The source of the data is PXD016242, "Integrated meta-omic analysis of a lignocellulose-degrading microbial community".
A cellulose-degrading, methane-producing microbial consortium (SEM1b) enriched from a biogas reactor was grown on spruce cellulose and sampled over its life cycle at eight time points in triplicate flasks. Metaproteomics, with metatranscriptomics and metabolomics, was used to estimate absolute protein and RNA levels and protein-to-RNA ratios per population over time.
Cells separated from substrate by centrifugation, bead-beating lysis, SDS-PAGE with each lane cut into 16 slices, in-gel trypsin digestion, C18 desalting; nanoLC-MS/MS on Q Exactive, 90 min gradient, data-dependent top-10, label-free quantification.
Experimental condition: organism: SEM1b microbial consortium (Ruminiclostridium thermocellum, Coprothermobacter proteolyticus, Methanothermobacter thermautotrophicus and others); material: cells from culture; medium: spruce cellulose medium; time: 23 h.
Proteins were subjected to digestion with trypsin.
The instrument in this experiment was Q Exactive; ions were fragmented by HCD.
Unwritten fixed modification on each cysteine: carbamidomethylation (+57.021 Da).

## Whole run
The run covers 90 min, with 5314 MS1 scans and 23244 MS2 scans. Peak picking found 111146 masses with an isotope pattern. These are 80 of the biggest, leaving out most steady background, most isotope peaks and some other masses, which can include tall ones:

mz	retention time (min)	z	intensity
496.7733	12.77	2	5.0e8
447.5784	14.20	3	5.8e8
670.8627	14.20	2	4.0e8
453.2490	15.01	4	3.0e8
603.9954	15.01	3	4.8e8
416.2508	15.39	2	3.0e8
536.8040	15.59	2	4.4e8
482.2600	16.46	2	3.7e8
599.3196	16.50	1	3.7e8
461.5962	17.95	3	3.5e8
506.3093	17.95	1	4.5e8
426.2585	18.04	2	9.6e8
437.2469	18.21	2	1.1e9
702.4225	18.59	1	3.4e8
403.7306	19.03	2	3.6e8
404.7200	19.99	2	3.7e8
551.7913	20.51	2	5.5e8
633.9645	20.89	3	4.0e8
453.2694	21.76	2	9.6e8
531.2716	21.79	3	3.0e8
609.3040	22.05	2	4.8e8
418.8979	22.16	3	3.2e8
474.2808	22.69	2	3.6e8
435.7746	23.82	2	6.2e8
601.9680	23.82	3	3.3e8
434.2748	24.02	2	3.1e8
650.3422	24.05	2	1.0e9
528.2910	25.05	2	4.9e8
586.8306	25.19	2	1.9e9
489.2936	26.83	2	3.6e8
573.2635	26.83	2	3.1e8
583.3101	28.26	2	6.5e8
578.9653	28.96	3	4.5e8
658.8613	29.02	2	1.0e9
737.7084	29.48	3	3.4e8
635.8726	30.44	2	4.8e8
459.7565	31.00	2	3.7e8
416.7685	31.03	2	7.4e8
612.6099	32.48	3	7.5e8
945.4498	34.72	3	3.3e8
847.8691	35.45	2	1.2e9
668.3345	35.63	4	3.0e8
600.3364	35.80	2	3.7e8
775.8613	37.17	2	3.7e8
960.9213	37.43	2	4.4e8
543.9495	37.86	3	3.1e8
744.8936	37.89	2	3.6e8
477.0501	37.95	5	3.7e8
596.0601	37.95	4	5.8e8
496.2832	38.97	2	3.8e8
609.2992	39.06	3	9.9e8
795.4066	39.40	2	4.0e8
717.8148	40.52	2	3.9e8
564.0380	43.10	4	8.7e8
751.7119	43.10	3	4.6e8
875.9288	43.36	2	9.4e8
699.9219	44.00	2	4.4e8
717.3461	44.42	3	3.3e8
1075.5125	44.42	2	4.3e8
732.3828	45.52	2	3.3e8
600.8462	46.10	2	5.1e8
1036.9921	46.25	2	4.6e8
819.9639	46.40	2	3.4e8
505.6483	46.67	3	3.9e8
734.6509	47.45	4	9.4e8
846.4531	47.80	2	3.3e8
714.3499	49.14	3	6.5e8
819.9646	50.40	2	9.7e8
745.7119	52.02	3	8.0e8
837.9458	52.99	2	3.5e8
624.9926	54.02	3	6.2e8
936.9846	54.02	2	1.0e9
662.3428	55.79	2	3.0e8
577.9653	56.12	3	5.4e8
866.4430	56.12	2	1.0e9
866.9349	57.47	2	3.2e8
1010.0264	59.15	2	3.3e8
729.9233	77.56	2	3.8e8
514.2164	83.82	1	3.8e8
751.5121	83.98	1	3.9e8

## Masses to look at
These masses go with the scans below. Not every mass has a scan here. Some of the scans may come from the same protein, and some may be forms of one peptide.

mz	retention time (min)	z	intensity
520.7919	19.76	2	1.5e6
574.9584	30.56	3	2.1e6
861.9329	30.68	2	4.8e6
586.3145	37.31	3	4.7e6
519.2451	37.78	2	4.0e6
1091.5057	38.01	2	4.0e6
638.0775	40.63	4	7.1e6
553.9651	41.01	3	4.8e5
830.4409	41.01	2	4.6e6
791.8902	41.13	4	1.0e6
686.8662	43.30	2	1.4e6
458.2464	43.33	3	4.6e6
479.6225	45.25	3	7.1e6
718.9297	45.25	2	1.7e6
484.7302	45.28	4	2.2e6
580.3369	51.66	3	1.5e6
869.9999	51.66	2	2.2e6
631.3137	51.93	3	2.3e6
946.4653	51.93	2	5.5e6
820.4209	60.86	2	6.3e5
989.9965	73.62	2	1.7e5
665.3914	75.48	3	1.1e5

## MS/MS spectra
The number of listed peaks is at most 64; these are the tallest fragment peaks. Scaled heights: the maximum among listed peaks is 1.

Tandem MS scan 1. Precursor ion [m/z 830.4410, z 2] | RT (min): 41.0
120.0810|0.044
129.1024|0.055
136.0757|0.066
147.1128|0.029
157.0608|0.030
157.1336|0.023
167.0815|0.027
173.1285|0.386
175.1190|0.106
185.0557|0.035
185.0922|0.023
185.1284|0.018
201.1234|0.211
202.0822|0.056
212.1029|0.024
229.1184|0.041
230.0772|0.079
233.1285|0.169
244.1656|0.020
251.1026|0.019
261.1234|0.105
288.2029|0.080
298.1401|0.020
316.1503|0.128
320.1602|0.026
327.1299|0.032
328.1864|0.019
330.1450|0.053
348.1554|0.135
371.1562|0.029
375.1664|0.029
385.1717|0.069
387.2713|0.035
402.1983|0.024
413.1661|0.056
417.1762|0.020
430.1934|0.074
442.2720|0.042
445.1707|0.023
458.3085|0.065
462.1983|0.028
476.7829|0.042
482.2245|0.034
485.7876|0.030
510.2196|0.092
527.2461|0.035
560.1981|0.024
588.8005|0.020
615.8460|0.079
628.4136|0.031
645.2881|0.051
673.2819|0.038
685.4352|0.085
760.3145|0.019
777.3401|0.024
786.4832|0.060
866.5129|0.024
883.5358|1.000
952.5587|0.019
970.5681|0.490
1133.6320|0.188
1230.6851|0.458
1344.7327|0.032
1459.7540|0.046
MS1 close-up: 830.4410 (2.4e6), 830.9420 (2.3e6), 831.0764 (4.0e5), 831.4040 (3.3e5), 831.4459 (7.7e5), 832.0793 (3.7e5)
Rank 1: SIDNPYSPTGGIAVLR (99%)
Protein: Dihydroxy-acid dehydratase (ilvD, A3DIY3, Acetivibrio thermocellus)
Ions assigned:
136.0757	imm Y
157.1336	internal IA-CO
167.0815	internal SP-H2O
173.1285	a2
175.1190	y1
185.0922	internal SP
185.1284	internal IA
201.1234	b2
202.0822	internal DN-CO
212.1029	internal NP
229.1184	internal ID
230.0772	internal DN
233.1285	internal PY-CO
251.1026	internal YS
261.1234	internal PY
288.2029	y2
298.1401	b3-H2O
316.1503	b3
327.1299	internal DNP
330.1450	internal PYS-H2O
348.1554	internal PYS
375.1664	internal NPY
387.2713	y3
402.1983	a4
413.1661	b4-NH3
430.1934	b4
442.2720	y9²⁺
458.3085	y4
462.1983	internal NPYS
476.7829	y10-H2O²⁺
485.7876	y10²⁺
510.2196	b5-NH3
527.2461	b5
615.8460	y12²⁺
628.4136	y6
673.2819	b6-NH3
685.4352	y7
760.3145	b7-NH3
777.3401	b7
786.4832	y8
866.5129	y9-NH3
883.5358	y9
952.5587	y10-H2O
970.5681	y10
1133.6320	y11
1230.6851	y12
1344.7327	y13
1459.7540	y14

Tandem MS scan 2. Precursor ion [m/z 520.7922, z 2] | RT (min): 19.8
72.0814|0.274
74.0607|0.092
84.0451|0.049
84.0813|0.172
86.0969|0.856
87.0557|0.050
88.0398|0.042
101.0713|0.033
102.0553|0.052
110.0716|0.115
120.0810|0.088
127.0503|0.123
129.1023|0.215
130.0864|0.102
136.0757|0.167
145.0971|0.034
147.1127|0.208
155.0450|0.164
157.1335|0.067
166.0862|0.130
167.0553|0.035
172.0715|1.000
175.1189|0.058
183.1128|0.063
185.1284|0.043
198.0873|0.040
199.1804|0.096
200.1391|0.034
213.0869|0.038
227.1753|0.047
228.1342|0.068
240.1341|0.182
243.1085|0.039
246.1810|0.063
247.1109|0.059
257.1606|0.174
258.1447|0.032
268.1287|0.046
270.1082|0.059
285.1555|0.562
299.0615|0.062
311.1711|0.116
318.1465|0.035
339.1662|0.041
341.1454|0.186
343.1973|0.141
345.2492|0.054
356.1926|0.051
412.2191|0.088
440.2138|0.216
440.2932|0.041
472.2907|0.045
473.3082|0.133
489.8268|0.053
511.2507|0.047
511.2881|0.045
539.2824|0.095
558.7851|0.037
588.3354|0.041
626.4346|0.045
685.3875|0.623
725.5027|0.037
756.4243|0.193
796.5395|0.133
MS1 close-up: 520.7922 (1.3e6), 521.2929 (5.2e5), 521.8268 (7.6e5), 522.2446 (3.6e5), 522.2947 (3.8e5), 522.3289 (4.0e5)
Rank 1: GNLAPDGAVVK (99%)
Protein: Dihydroxy-acid dehydratase (ilvD, A3DIY3, Acetivibrio thermocellus)
Ions assigned:
72.0814	imm V
84.0813	imm K-NH3
86.0969	imm L/I
87.0557	imm N
88.0398	imm D
129.1023	y1-H2O
130.0864	y1-NH3
147.1127	y1
155.0450	b2-NH3
157.1335	internal LA-CO
172.0715	b2
185.1284	internal LA
200.1391	internal NL-CO
213.0869	internal PD
228.1342	internal NL
246.1810	y2
257.1606	a3
268.1287	b3-NH3
270.1082	internal PDG
285.1555	b3
339.1662	b4-NH3
341.1454	internal APDG
343.1973	y7²⁺
345.2492	y3
356.1926	b4
440.2138	internal PDGAV
473.3082	y5
539.2824	internal PDGAVV
588.3354	y6
685.3875	y7
756.4243	y8

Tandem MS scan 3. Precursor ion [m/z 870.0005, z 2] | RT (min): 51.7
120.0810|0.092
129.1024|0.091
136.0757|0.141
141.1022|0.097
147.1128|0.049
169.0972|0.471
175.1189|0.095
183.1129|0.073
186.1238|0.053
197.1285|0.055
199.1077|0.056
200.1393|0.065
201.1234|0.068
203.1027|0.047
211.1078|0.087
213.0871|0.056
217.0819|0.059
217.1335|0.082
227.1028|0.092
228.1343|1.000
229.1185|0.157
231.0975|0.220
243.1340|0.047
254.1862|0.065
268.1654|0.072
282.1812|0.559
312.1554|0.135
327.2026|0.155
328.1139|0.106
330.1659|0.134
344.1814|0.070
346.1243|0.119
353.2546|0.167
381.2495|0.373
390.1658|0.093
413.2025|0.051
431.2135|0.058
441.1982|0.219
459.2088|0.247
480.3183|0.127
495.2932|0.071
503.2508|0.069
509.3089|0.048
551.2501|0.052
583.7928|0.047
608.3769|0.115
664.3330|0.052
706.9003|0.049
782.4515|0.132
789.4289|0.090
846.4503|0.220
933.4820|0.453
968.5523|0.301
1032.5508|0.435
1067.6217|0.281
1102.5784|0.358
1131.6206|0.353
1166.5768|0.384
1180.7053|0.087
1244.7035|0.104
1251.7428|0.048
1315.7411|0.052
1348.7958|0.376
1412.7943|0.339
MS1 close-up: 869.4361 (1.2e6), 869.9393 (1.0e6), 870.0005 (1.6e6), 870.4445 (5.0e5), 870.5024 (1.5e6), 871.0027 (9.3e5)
Rank 1: INVPAIVVSGGPM[Oxidation]LSLR (99%)
Protein: Dihydroxy-acid dehydratase (ilvD, A3DIY3, Acetivibrio thermocellus)
Ions assigned:
175.1189	y1
200.1393	a2
211.1078	b2-NH3
228.1343	b2
268.1654	internal VPA
282.1812	internal PAI
327.2026	b3
381.2495	internal VPAI
480.3183	internal PAIVV
495.2932	b5
608.3769	b6
706.9003	y14²⁺
782.4515	y8-CH4SO
789.4289	y7
846.4503	y8
933.4820	y9
968.5523	y10-CH4SO
1032.5508	y10
1067.6217	y11-CH4SO
1131.6206	y11
1180.7053	y12-CH4SO
1244.7035	y12
1251.7428	y13-CH4SO
1315.7411	y13
1348.7958	y14-CH4SO
1412.7943	y14
Probable co-eluting peptide: LDTEIPEYILM[Oxidation]DAAK/2 at m/z 869.44, with y1 147.1128, b2 229.1185, b3 330.1659, b4 459.2088, y5 551.2501, y6 664.3330, y10 1166.5768

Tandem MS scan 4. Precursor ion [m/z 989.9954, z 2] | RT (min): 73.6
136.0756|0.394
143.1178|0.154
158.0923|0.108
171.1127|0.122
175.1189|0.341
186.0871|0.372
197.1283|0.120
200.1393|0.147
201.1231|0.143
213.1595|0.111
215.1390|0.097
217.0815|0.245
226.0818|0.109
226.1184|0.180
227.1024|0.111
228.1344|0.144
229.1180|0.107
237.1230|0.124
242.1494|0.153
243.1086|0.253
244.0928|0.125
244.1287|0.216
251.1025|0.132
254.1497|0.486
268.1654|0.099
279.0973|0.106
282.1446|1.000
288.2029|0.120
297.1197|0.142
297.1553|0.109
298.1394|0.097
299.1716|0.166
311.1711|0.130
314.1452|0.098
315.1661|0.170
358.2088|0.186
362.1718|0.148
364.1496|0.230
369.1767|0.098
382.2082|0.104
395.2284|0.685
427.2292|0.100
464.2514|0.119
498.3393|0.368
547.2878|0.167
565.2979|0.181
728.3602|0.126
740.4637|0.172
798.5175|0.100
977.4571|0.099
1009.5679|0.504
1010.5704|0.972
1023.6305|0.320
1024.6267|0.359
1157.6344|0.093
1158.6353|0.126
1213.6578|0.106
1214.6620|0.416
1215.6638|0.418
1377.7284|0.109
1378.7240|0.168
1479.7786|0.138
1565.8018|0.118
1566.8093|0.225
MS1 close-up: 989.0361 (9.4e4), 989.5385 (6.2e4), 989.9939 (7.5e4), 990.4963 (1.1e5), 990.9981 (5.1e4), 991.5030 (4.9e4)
Rank 1: no peptide assigned

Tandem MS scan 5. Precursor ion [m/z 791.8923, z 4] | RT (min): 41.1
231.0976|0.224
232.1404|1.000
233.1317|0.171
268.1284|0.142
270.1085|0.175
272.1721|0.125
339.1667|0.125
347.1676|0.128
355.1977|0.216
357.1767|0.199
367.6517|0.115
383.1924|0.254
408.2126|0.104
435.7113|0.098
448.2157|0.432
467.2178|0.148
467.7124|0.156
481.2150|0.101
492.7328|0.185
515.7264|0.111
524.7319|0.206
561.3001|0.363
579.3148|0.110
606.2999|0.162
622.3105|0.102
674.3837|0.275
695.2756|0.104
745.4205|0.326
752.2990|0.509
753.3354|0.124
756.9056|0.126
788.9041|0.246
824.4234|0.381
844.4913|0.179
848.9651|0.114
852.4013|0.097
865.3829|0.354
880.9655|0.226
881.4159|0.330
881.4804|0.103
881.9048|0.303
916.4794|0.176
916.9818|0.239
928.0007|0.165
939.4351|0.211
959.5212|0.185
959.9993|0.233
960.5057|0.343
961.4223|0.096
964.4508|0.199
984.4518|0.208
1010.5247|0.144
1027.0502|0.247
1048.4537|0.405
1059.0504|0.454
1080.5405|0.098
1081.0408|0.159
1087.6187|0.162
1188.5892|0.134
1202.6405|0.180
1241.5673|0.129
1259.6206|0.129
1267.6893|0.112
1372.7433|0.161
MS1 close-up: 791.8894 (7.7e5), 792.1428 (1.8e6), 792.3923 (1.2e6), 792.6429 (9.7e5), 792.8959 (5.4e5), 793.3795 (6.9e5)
Rank 1: GGPGMREM[Dioxidation]LSPTSAIAGM[Oxidation]GLDKDVALITDGR (50%); or GGPGM[Dioxidation]REMLSPTSAIAGM[Oxidation]GLDKDVALITDGR (35%)
Protein: Dihydroxy-acid dehydratase (ilvD, A3DIY3, Acetivibrio thermocellus)
Ions assigned (best match):
232.1404	y2
347.1676	y3
357.1767	internal PTSA
448.2157	y4
481.2150	b9²⁺
515.7264	b10-H2O²⁺
524.7319	b10²⁺
561.3001	y5
674.3837	y6
745.4205	y7
756.9056	y15-CH4SO²⁺
788.9041	y15²⁺
824.4234	y16²⁺
844.4913	y8
848.9651	y17-CH4SO²⁺
880.9655	y17²⁺
916.4794	y18²⁺
916.9818	y18²⁺ isotope
928.0007	y19-CH4SO²⁺
959.5212	y9
959.9993	y19²⁺
960.5057	y19²⁺ isotope
961.4223	b9
1010.5247	y20²⁺
1027.0502	y21-CH4SO²⁺
1048.4537	b10
1059.0504	y21²⁺
1087.6187	y10
1202.6405	y11
1372.7433	y13

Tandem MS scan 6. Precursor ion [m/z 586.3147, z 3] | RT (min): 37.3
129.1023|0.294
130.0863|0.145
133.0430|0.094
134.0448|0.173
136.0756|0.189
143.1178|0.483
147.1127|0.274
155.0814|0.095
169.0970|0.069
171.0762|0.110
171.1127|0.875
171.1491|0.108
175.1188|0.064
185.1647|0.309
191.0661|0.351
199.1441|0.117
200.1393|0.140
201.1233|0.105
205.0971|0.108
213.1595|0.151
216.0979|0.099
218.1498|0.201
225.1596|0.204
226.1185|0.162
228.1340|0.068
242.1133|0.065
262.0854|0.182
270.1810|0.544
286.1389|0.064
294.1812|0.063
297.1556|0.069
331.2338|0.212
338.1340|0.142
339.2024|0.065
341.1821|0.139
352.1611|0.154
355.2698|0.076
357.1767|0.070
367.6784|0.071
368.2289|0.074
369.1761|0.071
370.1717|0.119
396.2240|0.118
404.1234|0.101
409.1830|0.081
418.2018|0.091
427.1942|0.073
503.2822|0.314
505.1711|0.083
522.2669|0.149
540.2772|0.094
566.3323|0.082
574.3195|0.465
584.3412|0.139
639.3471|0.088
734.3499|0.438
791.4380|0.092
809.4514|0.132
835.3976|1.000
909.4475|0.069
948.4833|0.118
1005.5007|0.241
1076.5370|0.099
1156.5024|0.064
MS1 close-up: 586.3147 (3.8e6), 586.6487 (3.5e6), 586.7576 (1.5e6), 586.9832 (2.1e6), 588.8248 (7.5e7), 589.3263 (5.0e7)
Rank 1: VAVIGSGPAGLTCAGDLAK (75%)
Ions assigned:
129.1023	y1-H2O
130.0863	y1-NH3
133.0430	imm C(cam)
143.1178	a2
147.1127	y1
155.0814	internal GP
169.0970	internal PA
171.1127	b2
185.1647	internal VI-CO
200.1393	y2-H2O
201.1233	y2-NH3
213.1595	internal VI
218.1498	y2
226.1185	internal GPA
242.1133	internal SGP
262.0854	internal TC
270.1810	b3
286.1389	internal GDL
331.2338	y3
339.2024	internal PAGL
357.1767	internal AGDL
367.6784	y7²⁺
404.1234	internal CAGD
418.2018	y8²⁺
503.2822	y5
566.3323	b7-H2O
574.3195	y6
584.3412	b7
734.3499	y7
791.4380	b10-H2O
809.4514	b10
835.3976	y8
948.4833	y9
1005.5007	y10
1076.5370	y11

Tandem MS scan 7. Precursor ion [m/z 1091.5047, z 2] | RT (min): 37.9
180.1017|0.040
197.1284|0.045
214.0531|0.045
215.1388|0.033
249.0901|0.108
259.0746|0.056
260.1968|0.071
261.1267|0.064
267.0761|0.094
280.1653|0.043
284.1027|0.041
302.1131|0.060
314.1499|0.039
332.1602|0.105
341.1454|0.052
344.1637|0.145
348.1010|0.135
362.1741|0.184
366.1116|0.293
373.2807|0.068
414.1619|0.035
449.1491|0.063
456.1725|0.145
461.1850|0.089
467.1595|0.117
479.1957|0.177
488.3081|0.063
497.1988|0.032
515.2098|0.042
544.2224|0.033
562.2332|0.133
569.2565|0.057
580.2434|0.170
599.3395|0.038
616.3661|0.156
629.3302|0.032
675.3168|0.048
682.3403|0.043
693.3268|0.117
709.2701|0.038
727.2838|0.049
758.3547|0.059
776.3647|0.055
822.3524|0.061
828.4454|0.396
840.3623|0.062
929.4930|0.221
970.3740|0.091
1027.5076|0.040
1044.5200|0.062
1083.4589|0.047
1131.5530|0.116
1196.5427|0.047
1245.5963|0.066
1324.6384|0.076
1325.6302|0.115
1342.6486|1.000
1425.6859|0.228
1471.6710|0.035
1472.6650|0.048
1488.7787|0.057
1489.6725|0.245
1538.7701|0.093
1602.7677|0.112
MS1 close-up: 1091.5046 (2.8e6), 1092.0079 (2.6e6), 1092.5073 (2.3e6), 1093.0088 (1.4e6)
Rank 1: not identified

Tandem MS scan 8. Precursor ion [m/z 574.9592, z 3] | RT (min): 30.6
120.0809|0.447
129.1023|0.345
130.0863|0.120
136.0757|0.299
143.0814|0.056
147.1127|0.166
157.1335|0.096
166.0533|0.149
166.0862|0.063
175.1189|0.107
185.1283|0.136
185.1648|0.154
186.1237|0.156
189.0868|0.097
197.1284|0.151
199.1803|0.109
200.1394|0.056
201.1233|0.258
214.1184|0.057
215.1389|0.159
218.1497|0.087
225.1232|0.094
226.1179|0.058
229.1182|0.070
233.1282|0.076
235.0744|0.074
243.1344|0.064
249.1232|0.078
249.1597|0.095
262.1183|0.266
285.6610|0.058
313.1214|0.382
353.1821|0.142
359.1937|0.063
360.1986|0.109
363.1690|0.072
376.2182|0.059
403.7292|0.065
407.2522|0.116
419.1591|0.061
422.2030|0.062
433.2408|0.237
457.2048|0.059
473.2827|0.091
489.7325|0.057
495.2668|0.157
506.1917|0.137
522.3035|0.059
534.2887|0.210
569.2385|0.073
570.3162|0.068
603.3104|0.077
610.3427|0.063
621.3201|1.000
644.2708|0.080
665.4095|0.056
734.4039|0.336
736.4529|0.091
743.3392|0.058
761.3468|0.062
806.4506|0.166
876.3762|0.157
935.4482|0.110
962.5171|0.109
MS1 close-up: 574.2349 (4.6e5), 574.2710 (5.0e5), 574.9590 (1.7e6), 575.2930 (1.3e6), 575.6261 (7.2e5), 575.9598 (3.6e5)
Rank 1: ELQSM[Oxidation]GVDIISTGGTAK (99%)
Protein: Bifunctional purine biosynthesis protein PurH (purH, A3DEU9, Acetivibrio thermocellus)
Ions assigned:
129.1023	y1-H2O
130.0863	y1-NH3
147.1127	y1
200.1394	y2-H2O
201.1233	y2-NH3
215.1389	a2
218.1497	y2
225.1232	b2-H2O
243.1344	b2
353.1821	b3-H2O
359.1937	y4-NH3
376.2182	y4
419.1591	internal M[Oxidation]GVD
433.2408	y5
534.2887	y6
603.3104	y7-H2O
621.3201	y7
644.2708	b6-H2O
734.4039	y8
743.3392	b7-H2O
761.3468	b7
876.3762	b8
962.5171	y10

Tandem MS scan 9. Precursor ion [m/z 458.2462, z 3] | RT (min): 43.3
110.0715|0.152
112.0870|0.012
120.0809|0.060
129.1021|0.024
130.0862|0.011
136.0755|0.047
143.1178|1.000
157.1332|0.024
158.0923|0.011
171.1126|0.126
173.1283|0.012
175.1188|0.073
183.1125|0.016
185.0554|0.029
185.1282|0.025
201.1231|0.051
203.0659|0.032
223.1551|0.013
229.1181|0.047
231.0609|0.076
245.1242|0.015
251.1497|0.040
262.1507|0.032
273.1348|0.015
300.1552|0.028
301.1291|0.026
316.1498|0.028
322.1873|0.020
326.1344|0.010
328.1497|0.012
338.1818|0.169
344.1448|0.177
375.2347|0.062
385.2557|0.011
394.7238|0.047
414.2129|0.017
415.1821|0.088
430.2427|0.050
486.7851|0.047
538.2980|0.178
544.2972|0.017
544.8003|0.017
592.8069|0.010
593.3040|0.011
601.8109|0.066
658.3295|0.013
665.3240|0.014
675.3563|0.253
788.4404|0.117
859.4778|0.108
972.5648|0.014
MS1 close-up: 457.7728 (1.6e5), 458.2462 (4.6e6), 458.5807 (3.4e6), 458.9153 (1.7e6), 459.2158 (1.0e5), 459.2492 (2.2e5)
Rank 1: GIDDLALHYLSR (99%)
Protein: Thermosome subunit alpha (thsA, O26320, Methanothermobacter thermautotrophicus)
Ions assigned:
110.0715	imm H
112.0870	imm R-NH3
136.0755	imm Y
143.1178	a2
157.1332	internal LA-CO
158.0923	y1-NH3
171.1126	b2
173.1283	internal LS-CO
175.1188	y1
183.1125	internal LS-H2O
185.1282	internal LA
201.1231	internal LS
203.0659	internal DD-CO
223.1551	internal LH-CO
229.1181	internal ID
231.0609	internal DD
245.1242	y2-NH3
251.1497	internal LH
262.1507	y2
273.1348	internal HY-CO
300.1552	internal DLA
301.1291	internal HY
322.1873	internal ALH
338.1818	y5²⁺
344.1448	internal IDD
375.2347	y3
394.7238	y6²⁺
414.2129	internal LHY
415.1821	internal DDLA
430.2427	y7²⁺
486.7851	y8²⁺
538.2980	y4
544.2972	y9²⁺
544.8003	y9²⁺ isotope
592.8069	y10-H2O²⁺
593.3040	y10-NH3²⁺
601.8109	y10²⁺
658.3295	y5-NH3
675.3563	y5
788.4404	y6
859.4778	y7
972.5648	y8

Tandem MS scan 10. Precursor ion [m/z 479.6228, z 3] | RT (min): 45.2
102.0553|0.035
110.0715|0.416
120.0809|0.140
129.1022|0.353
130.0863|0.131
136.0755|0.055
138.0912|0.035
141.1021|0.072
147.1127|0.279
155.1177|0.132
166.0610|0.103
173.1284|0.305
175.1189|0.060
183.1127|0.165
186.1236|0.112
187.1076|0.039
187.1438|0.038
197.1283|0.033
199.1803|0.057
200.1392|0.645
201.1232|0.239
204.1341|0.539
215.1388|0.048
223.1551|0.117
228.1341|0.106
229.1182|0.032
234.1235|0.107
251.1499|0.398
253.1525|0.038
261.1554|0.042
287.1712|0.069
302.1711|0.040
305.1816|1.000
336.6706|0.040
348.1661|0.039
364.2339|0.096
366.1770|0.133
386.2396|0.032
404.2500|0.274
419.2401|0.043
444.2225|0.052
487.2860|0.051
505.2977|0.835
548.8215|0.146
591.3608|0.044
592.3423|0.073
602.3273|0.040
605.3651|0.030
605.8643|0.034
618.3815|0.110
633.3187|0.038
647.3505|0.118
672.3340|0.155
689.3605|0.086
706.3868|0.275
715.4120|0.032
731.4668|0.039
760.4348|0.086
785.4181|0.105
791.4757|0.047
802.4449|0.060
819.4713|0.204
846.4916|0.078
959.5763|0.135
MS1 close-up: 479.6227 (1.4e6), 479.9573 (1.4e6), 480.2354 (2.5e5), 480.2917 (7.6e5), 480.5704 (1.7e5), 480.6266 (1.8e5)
Rank 1: NLLHLDLITVTGK (99%)
Protein: Dihydroxy-acid dehydratase (ilvD, A3DIY3, Acetivibrio thermocellus)
Ions assigned:
110.0715	imm H
129.1022	y1-H2O
130.0863	y1-NH3
147.1127	y1
173.1284	internal TV-CO
183.1127	internal TV-H2O
186.1236	y2-H2O
187.1076	y2-NH3
187.1438	internal IT-CO
197.1283	internal IT-H2O
200.1392	a2
201.1232	internal TV
204.1341	y2
215.1388	internal IT
223.1551	internal LH-CO
228.1341	b2
229.1182	internal LD
251.1499	internal LH
253.1525	y5²⁺
287.1712	y3-H2O
302.1711	internal TVT
305.1816	y3
364.2339	internal LLH
366.1770	internal HLD
386.2396	y4-H2O
404.2500	y4
487.2860	y5-H2O
505.2977	y5
548.8215	y10²⁺
591.3608	b5
605.3651	y11²⁺
605.8643	y11²⁺ isotope
618.3815	y6
689.3605	b6-NH3
706.3868	b6
731.4668	y7
791.4757	a7
802.4449	b7-NH3
819.4713	b7
846.4916	y8
959.5763	y9

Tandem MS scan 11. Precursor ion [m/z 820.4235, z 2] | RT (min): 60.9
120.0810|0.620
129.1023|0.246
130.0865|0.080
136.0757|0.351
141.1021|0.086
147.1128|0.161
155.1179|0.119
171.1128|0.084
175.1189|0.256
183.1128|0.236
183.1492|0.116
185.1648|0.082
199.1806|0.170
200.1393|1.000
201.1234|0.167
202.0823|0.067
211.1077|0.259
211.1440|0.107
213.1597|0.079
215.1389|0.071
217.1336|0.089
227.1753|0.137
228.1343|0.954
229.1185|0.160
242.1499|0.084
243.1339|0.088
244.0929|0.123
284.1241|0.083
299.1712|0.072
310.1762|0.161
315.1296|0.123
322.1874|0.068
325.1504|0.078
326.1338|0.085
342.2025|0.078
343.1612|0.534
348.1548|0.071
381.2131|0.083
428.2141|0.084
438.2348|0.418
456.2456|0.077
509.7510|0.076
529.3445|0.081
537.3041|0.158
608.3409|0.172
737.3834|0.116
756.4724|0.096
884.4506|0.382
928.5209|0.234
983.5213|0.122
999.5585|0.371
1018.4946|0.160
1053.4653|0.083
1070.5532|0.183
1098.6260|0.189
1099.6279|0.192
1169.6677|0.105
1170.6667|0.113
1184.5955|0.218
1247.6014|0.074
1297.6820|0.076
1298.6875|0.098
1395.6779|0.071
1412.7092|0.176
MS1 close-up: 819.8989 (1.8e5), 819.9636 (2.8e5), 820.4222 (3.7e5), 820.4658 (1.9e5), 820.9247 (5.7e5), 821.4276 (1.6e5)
Rank 1: NLDLNSVFEAVGAYK (99%)
Protein: Dihydroxy-acid dehydratase (ilvD, A3DIY3, Acetivibrio thermocellus)
Ions assigned:
120.0810	imm F
129.1023	y1-H2O
130.0865	y1-NH3
136.0757	imm Y
147.1128	y1
171.1128	internal AV
200.1393	a2
201.1234	internal LD-CO
202.0823	internal NS
211.1077	b2-NH3
228.1343	b2
229.1185	internal LD
299.1712	internal AVGA
310.1762	y2
325.1504	b3-H2O
326.1338	b3-NH3
342.2025	internal LDL
343.1612	b3
348.1548	internal FEA
381.2131	y3
438.2348	y4
456.2456	b4
537.3041	y5
608.3409	y6
737.3834	y7
884.4506	y8
983.5213	y9
1070.5532	y10
1184.5955	y11
1297.6820	y12
1298.6875	y12 isotope
1395.6779	y13-NH3
1412.7092	y13

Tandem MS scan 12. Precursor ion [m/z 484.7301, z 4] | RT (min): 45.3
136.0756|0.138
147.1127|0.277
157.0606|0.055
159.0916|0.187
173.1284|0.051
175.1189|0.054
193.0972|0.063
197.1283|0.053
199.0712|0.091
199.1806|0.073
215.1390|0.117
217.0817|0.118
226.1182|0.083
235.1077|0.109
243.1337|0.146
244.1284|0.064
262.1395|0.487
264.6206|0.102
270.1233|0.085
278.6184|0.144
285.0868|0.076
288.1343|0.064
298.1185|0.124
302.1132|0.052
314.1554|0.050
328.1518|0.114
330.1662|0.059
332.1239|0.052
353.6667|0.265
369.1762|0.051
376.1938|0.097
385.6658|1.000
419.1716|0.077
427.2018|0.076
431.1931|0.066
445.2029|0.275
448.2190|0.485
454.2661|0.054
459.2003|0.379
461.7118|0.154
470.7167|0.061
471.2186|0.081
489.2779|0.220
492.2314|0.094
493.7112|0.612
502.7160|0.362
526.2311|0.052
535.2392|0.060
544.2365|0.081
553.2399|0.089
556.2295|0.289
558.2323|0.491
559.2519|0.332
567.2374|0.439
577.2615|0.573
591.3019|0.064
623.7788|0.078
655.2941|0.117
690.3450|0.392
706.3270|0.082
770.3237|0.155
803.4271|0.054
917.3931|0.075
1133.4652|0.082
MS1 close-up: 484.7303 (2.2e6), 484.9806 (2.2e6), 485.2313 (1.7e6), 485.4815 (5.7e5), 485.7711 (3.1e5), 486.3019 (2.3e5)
Rank 1: EQLEEM[Oxidation]LDELTERER (60%)
Protein: RNA polymerase sigma factor SigA (sigA, I4BUY1, Acetomicrobium mobile), if the peptide is right
Ions assigned:
175.1189	y1
690.3450	y5
803.4271	y6
1133.4652	b9

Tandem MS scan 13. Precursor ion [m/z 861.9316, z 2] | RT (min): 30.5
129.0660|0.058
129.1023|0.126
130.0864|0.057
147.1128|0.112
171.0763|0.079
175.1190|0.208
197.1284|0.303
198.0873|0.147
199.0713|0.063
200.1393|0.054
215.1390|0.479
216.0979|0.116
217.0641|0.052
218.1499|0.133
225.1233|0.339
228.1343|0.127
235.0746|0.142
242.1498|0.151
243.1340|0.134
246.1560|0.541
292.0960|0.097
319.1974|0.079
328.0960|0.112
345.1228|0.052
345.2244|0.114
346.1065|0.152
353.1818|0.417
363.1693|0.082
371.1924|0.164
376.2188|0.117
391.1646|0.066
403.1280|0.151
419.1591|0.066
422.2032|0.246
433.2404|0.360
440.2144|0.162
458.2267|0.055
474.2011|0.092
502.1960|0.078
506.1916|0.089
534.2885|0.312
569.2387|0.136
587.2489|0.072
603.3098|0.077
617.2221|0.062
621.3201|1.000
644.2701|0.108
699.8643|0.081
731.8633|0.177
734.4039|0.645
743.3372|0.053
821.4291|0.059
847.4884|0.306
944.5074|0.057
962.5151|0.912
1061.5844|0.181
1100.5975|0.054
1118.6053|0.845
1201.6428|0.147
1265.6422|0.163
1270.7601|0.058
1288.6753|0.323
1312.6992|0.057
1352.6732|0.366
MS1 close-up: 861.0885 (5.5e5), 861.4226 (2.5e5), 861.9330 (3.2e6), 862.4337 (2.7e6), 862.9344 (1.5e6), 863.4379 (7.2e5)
Same neutral mass as scan 8, in a different charge state and at about the same time. The peaks in common include that scan's y1, y2, y4, y5, y6, y7, y8 and y10.
Rank 1: ELQSM[Oxidation]GVDIISTGGTAK (99%)
Protein: Bifunctional purine biosynthesis protein PurH (purH, A3DEU9, Acetivibrio thermocellus)
Ions assigned:
129.1023	y1-H2O
130.0864	y1-NH3
147.1128	y1
198.0873	internal QS-H2O
200.1393	y2-H2O
215.1390	a2
216.0979	internal QS
217.0641	internal SM[Oxidation]-H2O
218.1499	y2
225.1233	b2-H2O
235.0746	internal SM[Oxidation]
242.1498	internal LQ
243.1340	b2
292.0960	internal SM[Oxidation]G
319.1974	y3
353.1818	b3-H2O
371.1924	b3
376.2188	y4
391.1646	internal SM[Oxidation]GV
419.1591	internal M[Oxidation]GVD
433.2404	y5
440.2144	b4-H2O
458.2267	b4
534.2885	y6
587.2489	b5-H2O
603.3098	y7-H2O
621.3201	y7
644.2701	b6-H2O
731.8633	y15-H2O²⁺
734.4039	y8
743.3372	b7-H2O
847.4884	y9
944.5074	y10-H2O
962.5151	y10
1061.5844	y11
1100.5975	y12-H2O
1118.6053	y12
1201.6428	y13-CH4SO
1265.6422	y13
1288.6753	y14-CH4SO
1352.6732	y14

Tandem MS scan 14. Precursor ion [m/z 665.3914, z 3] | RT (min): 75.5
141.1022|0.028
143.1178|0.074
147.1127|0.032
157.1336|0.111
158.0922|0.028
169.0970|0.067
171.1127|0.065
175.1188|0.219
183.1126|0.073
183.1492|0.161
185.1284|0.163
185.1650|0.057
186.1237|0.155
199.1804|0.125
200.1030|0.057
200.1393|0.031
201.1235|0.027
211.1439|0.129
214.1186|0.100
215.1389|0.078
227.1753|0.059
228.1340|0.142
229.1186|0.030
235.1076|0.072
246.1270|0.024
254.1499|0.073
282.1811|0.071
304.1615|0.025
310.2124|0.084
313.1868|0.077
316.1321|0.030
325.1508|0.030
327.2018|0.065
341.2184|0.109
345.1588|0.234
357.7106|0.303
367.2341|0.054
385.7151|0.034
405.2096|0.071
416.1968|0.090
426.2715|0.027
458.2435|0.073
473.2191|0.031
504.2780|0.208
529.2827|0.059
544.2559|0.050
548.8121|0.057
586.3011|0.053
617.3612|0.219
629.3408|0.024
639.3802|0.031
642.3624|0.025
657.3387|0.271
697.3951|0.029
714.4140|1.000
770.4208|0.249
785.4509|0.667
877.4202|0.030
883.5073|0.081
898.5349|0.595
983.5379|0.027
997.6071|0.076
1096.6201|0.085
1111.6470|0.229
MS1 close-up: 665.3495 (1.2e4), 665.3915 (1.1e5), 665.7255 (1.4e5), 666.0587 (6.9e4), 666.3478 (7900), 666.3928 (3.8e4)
Rank 1: IACLAQLINVIAPIVTER (99%)
Protein: Intracellular exo-alpha-(1->5)-L-arabinofuranosidase (Cthe_2548, A3DIH0, Acetivibrio thermocellus)
Ions assigned:
141.1022	internal AP-CO
157.1336	a2
158.0922	y1-NH3
169.0970	internal AP
175.1188	y1
183.1126	internal VT-H2O
183.1492	internal PI-CO
185.1284	b2
186.1237	internal NV-CO
199.1804	internal LI-CO
200.1030	internal AQ
200.1393	internal IN-CO
201.1235	internal VT
211.1439	internal PI
214.1186	internal NV
227.1753	internal LI
228.1340	internal IN
282.1811	internal IAP
304.1615	y2
310.2124	internal PIV
313.1868	internal LAQ
327.2018	internal INV
341.2184	internal LIN
345.1588	b3
357.7106	y6²⁺
405.2096	y3
416.1968	internal ACLA
426.2715	internal LAQL
458.2435	b4
473.2191	internal CLAQ
504.2780	y4
529.2827	b5
617.3612	y5
629.3408	a6
657.3387	b6
714.4140	y6
770.4208	b7
785.4509	y7
883.5073	b8
898.5349	y8
997.6071	y9
1096.6201	b10
1111.6470	y10

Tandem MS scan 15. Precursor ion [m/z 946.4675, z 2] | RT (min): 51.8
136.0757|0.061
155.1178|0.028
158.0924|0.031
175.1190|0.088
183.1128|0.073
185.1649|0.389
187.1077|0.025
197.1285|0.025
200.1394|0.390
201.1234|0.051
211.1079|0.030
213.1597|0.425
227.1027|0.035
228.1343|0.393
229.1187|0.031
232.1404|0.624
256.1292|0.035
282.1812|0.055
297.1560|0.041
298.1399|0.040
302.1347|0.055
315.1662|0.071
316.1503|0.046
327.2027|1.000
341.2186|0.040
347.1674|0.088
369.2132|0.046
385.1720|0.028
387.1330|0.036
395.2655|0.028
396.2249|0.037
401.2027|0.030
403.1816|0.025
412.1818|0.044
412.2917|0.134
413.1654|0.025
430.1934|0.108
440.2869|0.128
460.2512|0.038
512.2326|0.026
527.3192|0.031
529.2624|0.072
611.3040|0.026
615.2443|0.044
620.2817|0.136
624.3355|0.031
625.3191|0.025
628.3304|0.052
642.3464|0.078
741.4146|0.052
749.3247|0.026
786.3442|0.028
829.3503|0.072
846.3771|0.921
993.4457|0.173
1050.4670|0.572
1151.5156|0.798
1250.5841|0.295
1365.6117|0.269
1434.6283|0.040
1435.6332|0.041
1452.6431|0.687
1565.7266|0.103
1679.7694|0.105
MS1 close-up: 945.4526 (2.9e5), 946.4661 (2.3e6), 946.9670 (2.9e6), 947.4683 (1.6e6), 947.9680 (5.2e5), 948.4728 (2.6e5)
Rank 1: VINISDVTGFPECLDGR (99%)
Protein: Bifunctional purine biosynthesis protein PurH (purH, A3DEU9, Acetivibrio thermocellus)
Ions assigned:
158.0924	y1-NH3
175.1190	y1
183.1128	internal IS-H2O
185.1649	a2
200.1394	internal IN-CO
201.1234	internal IS
213.1597	b2
227.1027	internal PE
228.1343	internal IN
229.1187	internal LD
232.1404	y2
297.1560	internal NIS-H2O
298.1399	internal ISD-H2O
302.1347	internal SDV
315.1662	internal NIS
316.1503	internal ISD
327.2027	b3
341.2186	internal INI
347.1674	y3
387.1330	internal PEC
403.1816	internal SDVT
412.2917	a4
430.1934	internal NISD
440.2869	b4
460.2512	y4
527.3192	b5
615.2443	internal PECLD
620.2817	y5
624.3355	b6-H2O
625.3191	b6-NH3
642.3464	b6
741.4146	b7
749.3247	y6
829.3503	y7-NH3
846.3771	y7
993.4457	y8
1050.4670	y9
1151.5156	y10
1250.5841	y11
1365.6117	y12
1434.6283	y13-H2O
1435.6332	y13-H2O isotope
1452.6431	y13
1565.7266	y14
1679.7694	y15

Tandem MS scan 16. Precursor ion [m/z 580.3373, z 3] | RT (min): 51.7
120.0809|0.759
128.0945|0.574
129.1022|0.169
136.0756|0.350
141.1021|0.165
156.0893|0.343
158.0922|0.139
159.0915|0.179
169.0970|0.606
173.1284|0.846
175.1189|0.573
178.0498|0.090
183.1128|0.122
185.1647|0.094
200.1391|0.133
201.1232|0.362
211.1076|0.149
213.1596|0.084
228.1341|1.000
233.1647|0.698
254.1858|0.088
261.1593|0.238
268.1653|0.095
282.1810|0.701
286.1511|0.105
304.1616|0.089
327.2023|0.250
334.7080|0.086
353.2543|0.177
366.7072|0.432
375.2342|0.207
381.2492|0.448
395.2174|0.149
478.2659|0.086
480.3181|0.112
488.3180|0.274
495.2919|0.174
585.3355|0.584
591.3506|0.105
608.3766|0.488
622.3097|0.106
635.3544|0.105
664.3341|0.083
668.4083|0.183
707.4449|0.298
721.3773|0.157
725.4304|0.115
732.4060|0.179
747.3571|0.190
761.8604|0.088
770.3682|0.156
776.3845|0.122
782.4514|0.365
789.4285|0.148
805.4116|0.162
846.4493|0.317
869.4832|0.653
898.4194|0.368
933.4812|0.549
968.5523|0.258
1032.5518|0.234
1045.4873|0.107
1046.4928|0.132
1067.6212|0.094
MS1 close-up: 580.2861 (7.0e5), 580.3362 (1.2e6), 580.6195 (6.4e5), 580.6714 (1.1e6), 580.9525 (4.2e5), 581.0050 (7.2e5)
The same neutral mass as scan 3, in a different charge state and at about the same time. The peaks in common include scan 3's b3, b5, b6, y1, y7, y8, y9 and y10.
Rank 1: INVPAIVVSGGPM[Oxidation]LSLR (99%)
Protein: Dihydroxy-acid dehydratase (ilvD, A3DIY3, Acetivibrio thermocellus)
Ions assigned:
158.0922	y1-NH3
175.1189	y1
200.1391	a2
211.1076	b2-NH3
228.1341	b2
268.1653	internal VPA
282.1810	internal PAI
327.2023	b3
334.7080	y6-CH4SO²⁺
366.7072	y6²⁺
375.2342	y3
381.2492	internal VPAI
395.2174	y7²⁺
478.2659	b5-NH3
480.3181	internal PAIVV
488.3180	y4
495.2919	b5
591.3506	b6-NH3
608.3766	b6
635.3544	y5
668.4083	y6-CH4SO
707.4449	b7
725.4304	y7-CH4SO
732.4060	y6
782.4514	y8-CH4SO
789.4285	y7
846.4493	y8
869.4832	y9-CH4SO
933.4812	y9
968.5523	y10-CH4SO
1032.5518	y10
1067.6212	y11-CH4SO

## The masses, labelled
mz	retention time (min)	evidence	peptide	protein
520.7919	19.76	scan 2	GNLAPDGAVVK	ilvD
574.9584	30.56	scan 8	ELQSM[Oxidation]GVDIISTGGTAK	purH
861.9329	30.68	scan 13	ELQSM[Oxidation]GVDIISTGGTAK	purH
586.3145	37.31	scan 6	VAVIGSGPAGLTCAGDLAK (uncertain)	-
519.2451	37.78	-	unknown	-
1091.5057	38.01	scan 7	unknown	-
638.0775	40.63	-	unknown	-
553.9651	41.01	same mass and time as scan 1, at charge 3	SIDNPYSPTGGIAVLR	ilvD
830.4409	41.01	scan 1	SIDNPYSPTGGIAVLR	ilvD
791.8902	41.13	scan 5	GGPGMREM[Dioxidation]LSPTSAIAGM[Oxidation]GLDKDVALITDGR (site uncertain)	ilvD
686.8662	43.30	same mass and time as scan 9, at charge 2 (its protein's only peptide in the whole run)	GIDDLALHYLSR	thsA (rests on one peptide)
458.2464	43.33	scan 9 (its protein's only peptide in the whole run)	GIDDLALHYLSR	thsA (rests on one peptide)
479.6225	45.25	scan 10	NLLHLDLITVTGK	ilvD
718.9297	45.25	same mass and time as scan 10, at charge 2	NLLHLDLITVTGK	ilvD
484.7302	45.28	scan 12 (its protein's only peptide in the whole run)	EQLEEM[Oxidation]LDELTERER (uncertain)	sigA, if the peptide is right (rests on one peptide)
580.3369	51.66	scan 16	INVPAIVVSGGPM[Oxidation]LSLR	ilvD
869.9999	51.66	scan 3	INVPAIVVSGGPM[Oxidation]LSLR	ilvD
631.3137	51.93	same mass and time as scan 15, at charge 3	VINISDVTGFPECLDGR	purH
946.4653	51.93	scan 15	VINISDVTGFPECLDGR	purH
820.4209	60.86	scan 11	NLDLNSVFEAVGAYK	ilvD
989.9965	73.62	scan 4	unknown	-
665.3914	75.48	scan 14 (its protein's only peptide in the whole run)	IACLAQLINVIAPIVTER	Cthe_2548 (rests on one peptide)

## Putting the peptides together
- Scans 1, 2, 3, 5, 10, 11 and 16: 6 peptides of Dihydroxy-acid dehydratase (ilvD, A3DIY3, Acetivibrio thermocellus). These scans cover residues 133-149, 154-168, 331-343, 362-388 and 436-466 of its 554 residues.
- Scans 8, 13 and 15: 2 peptides of Bifunctional purine biosynthesis protein PurH (purH, A3DEU9, Acetivibrio thermocellus). These scans cover residues 21-37 and 46-62 of its 514 residues.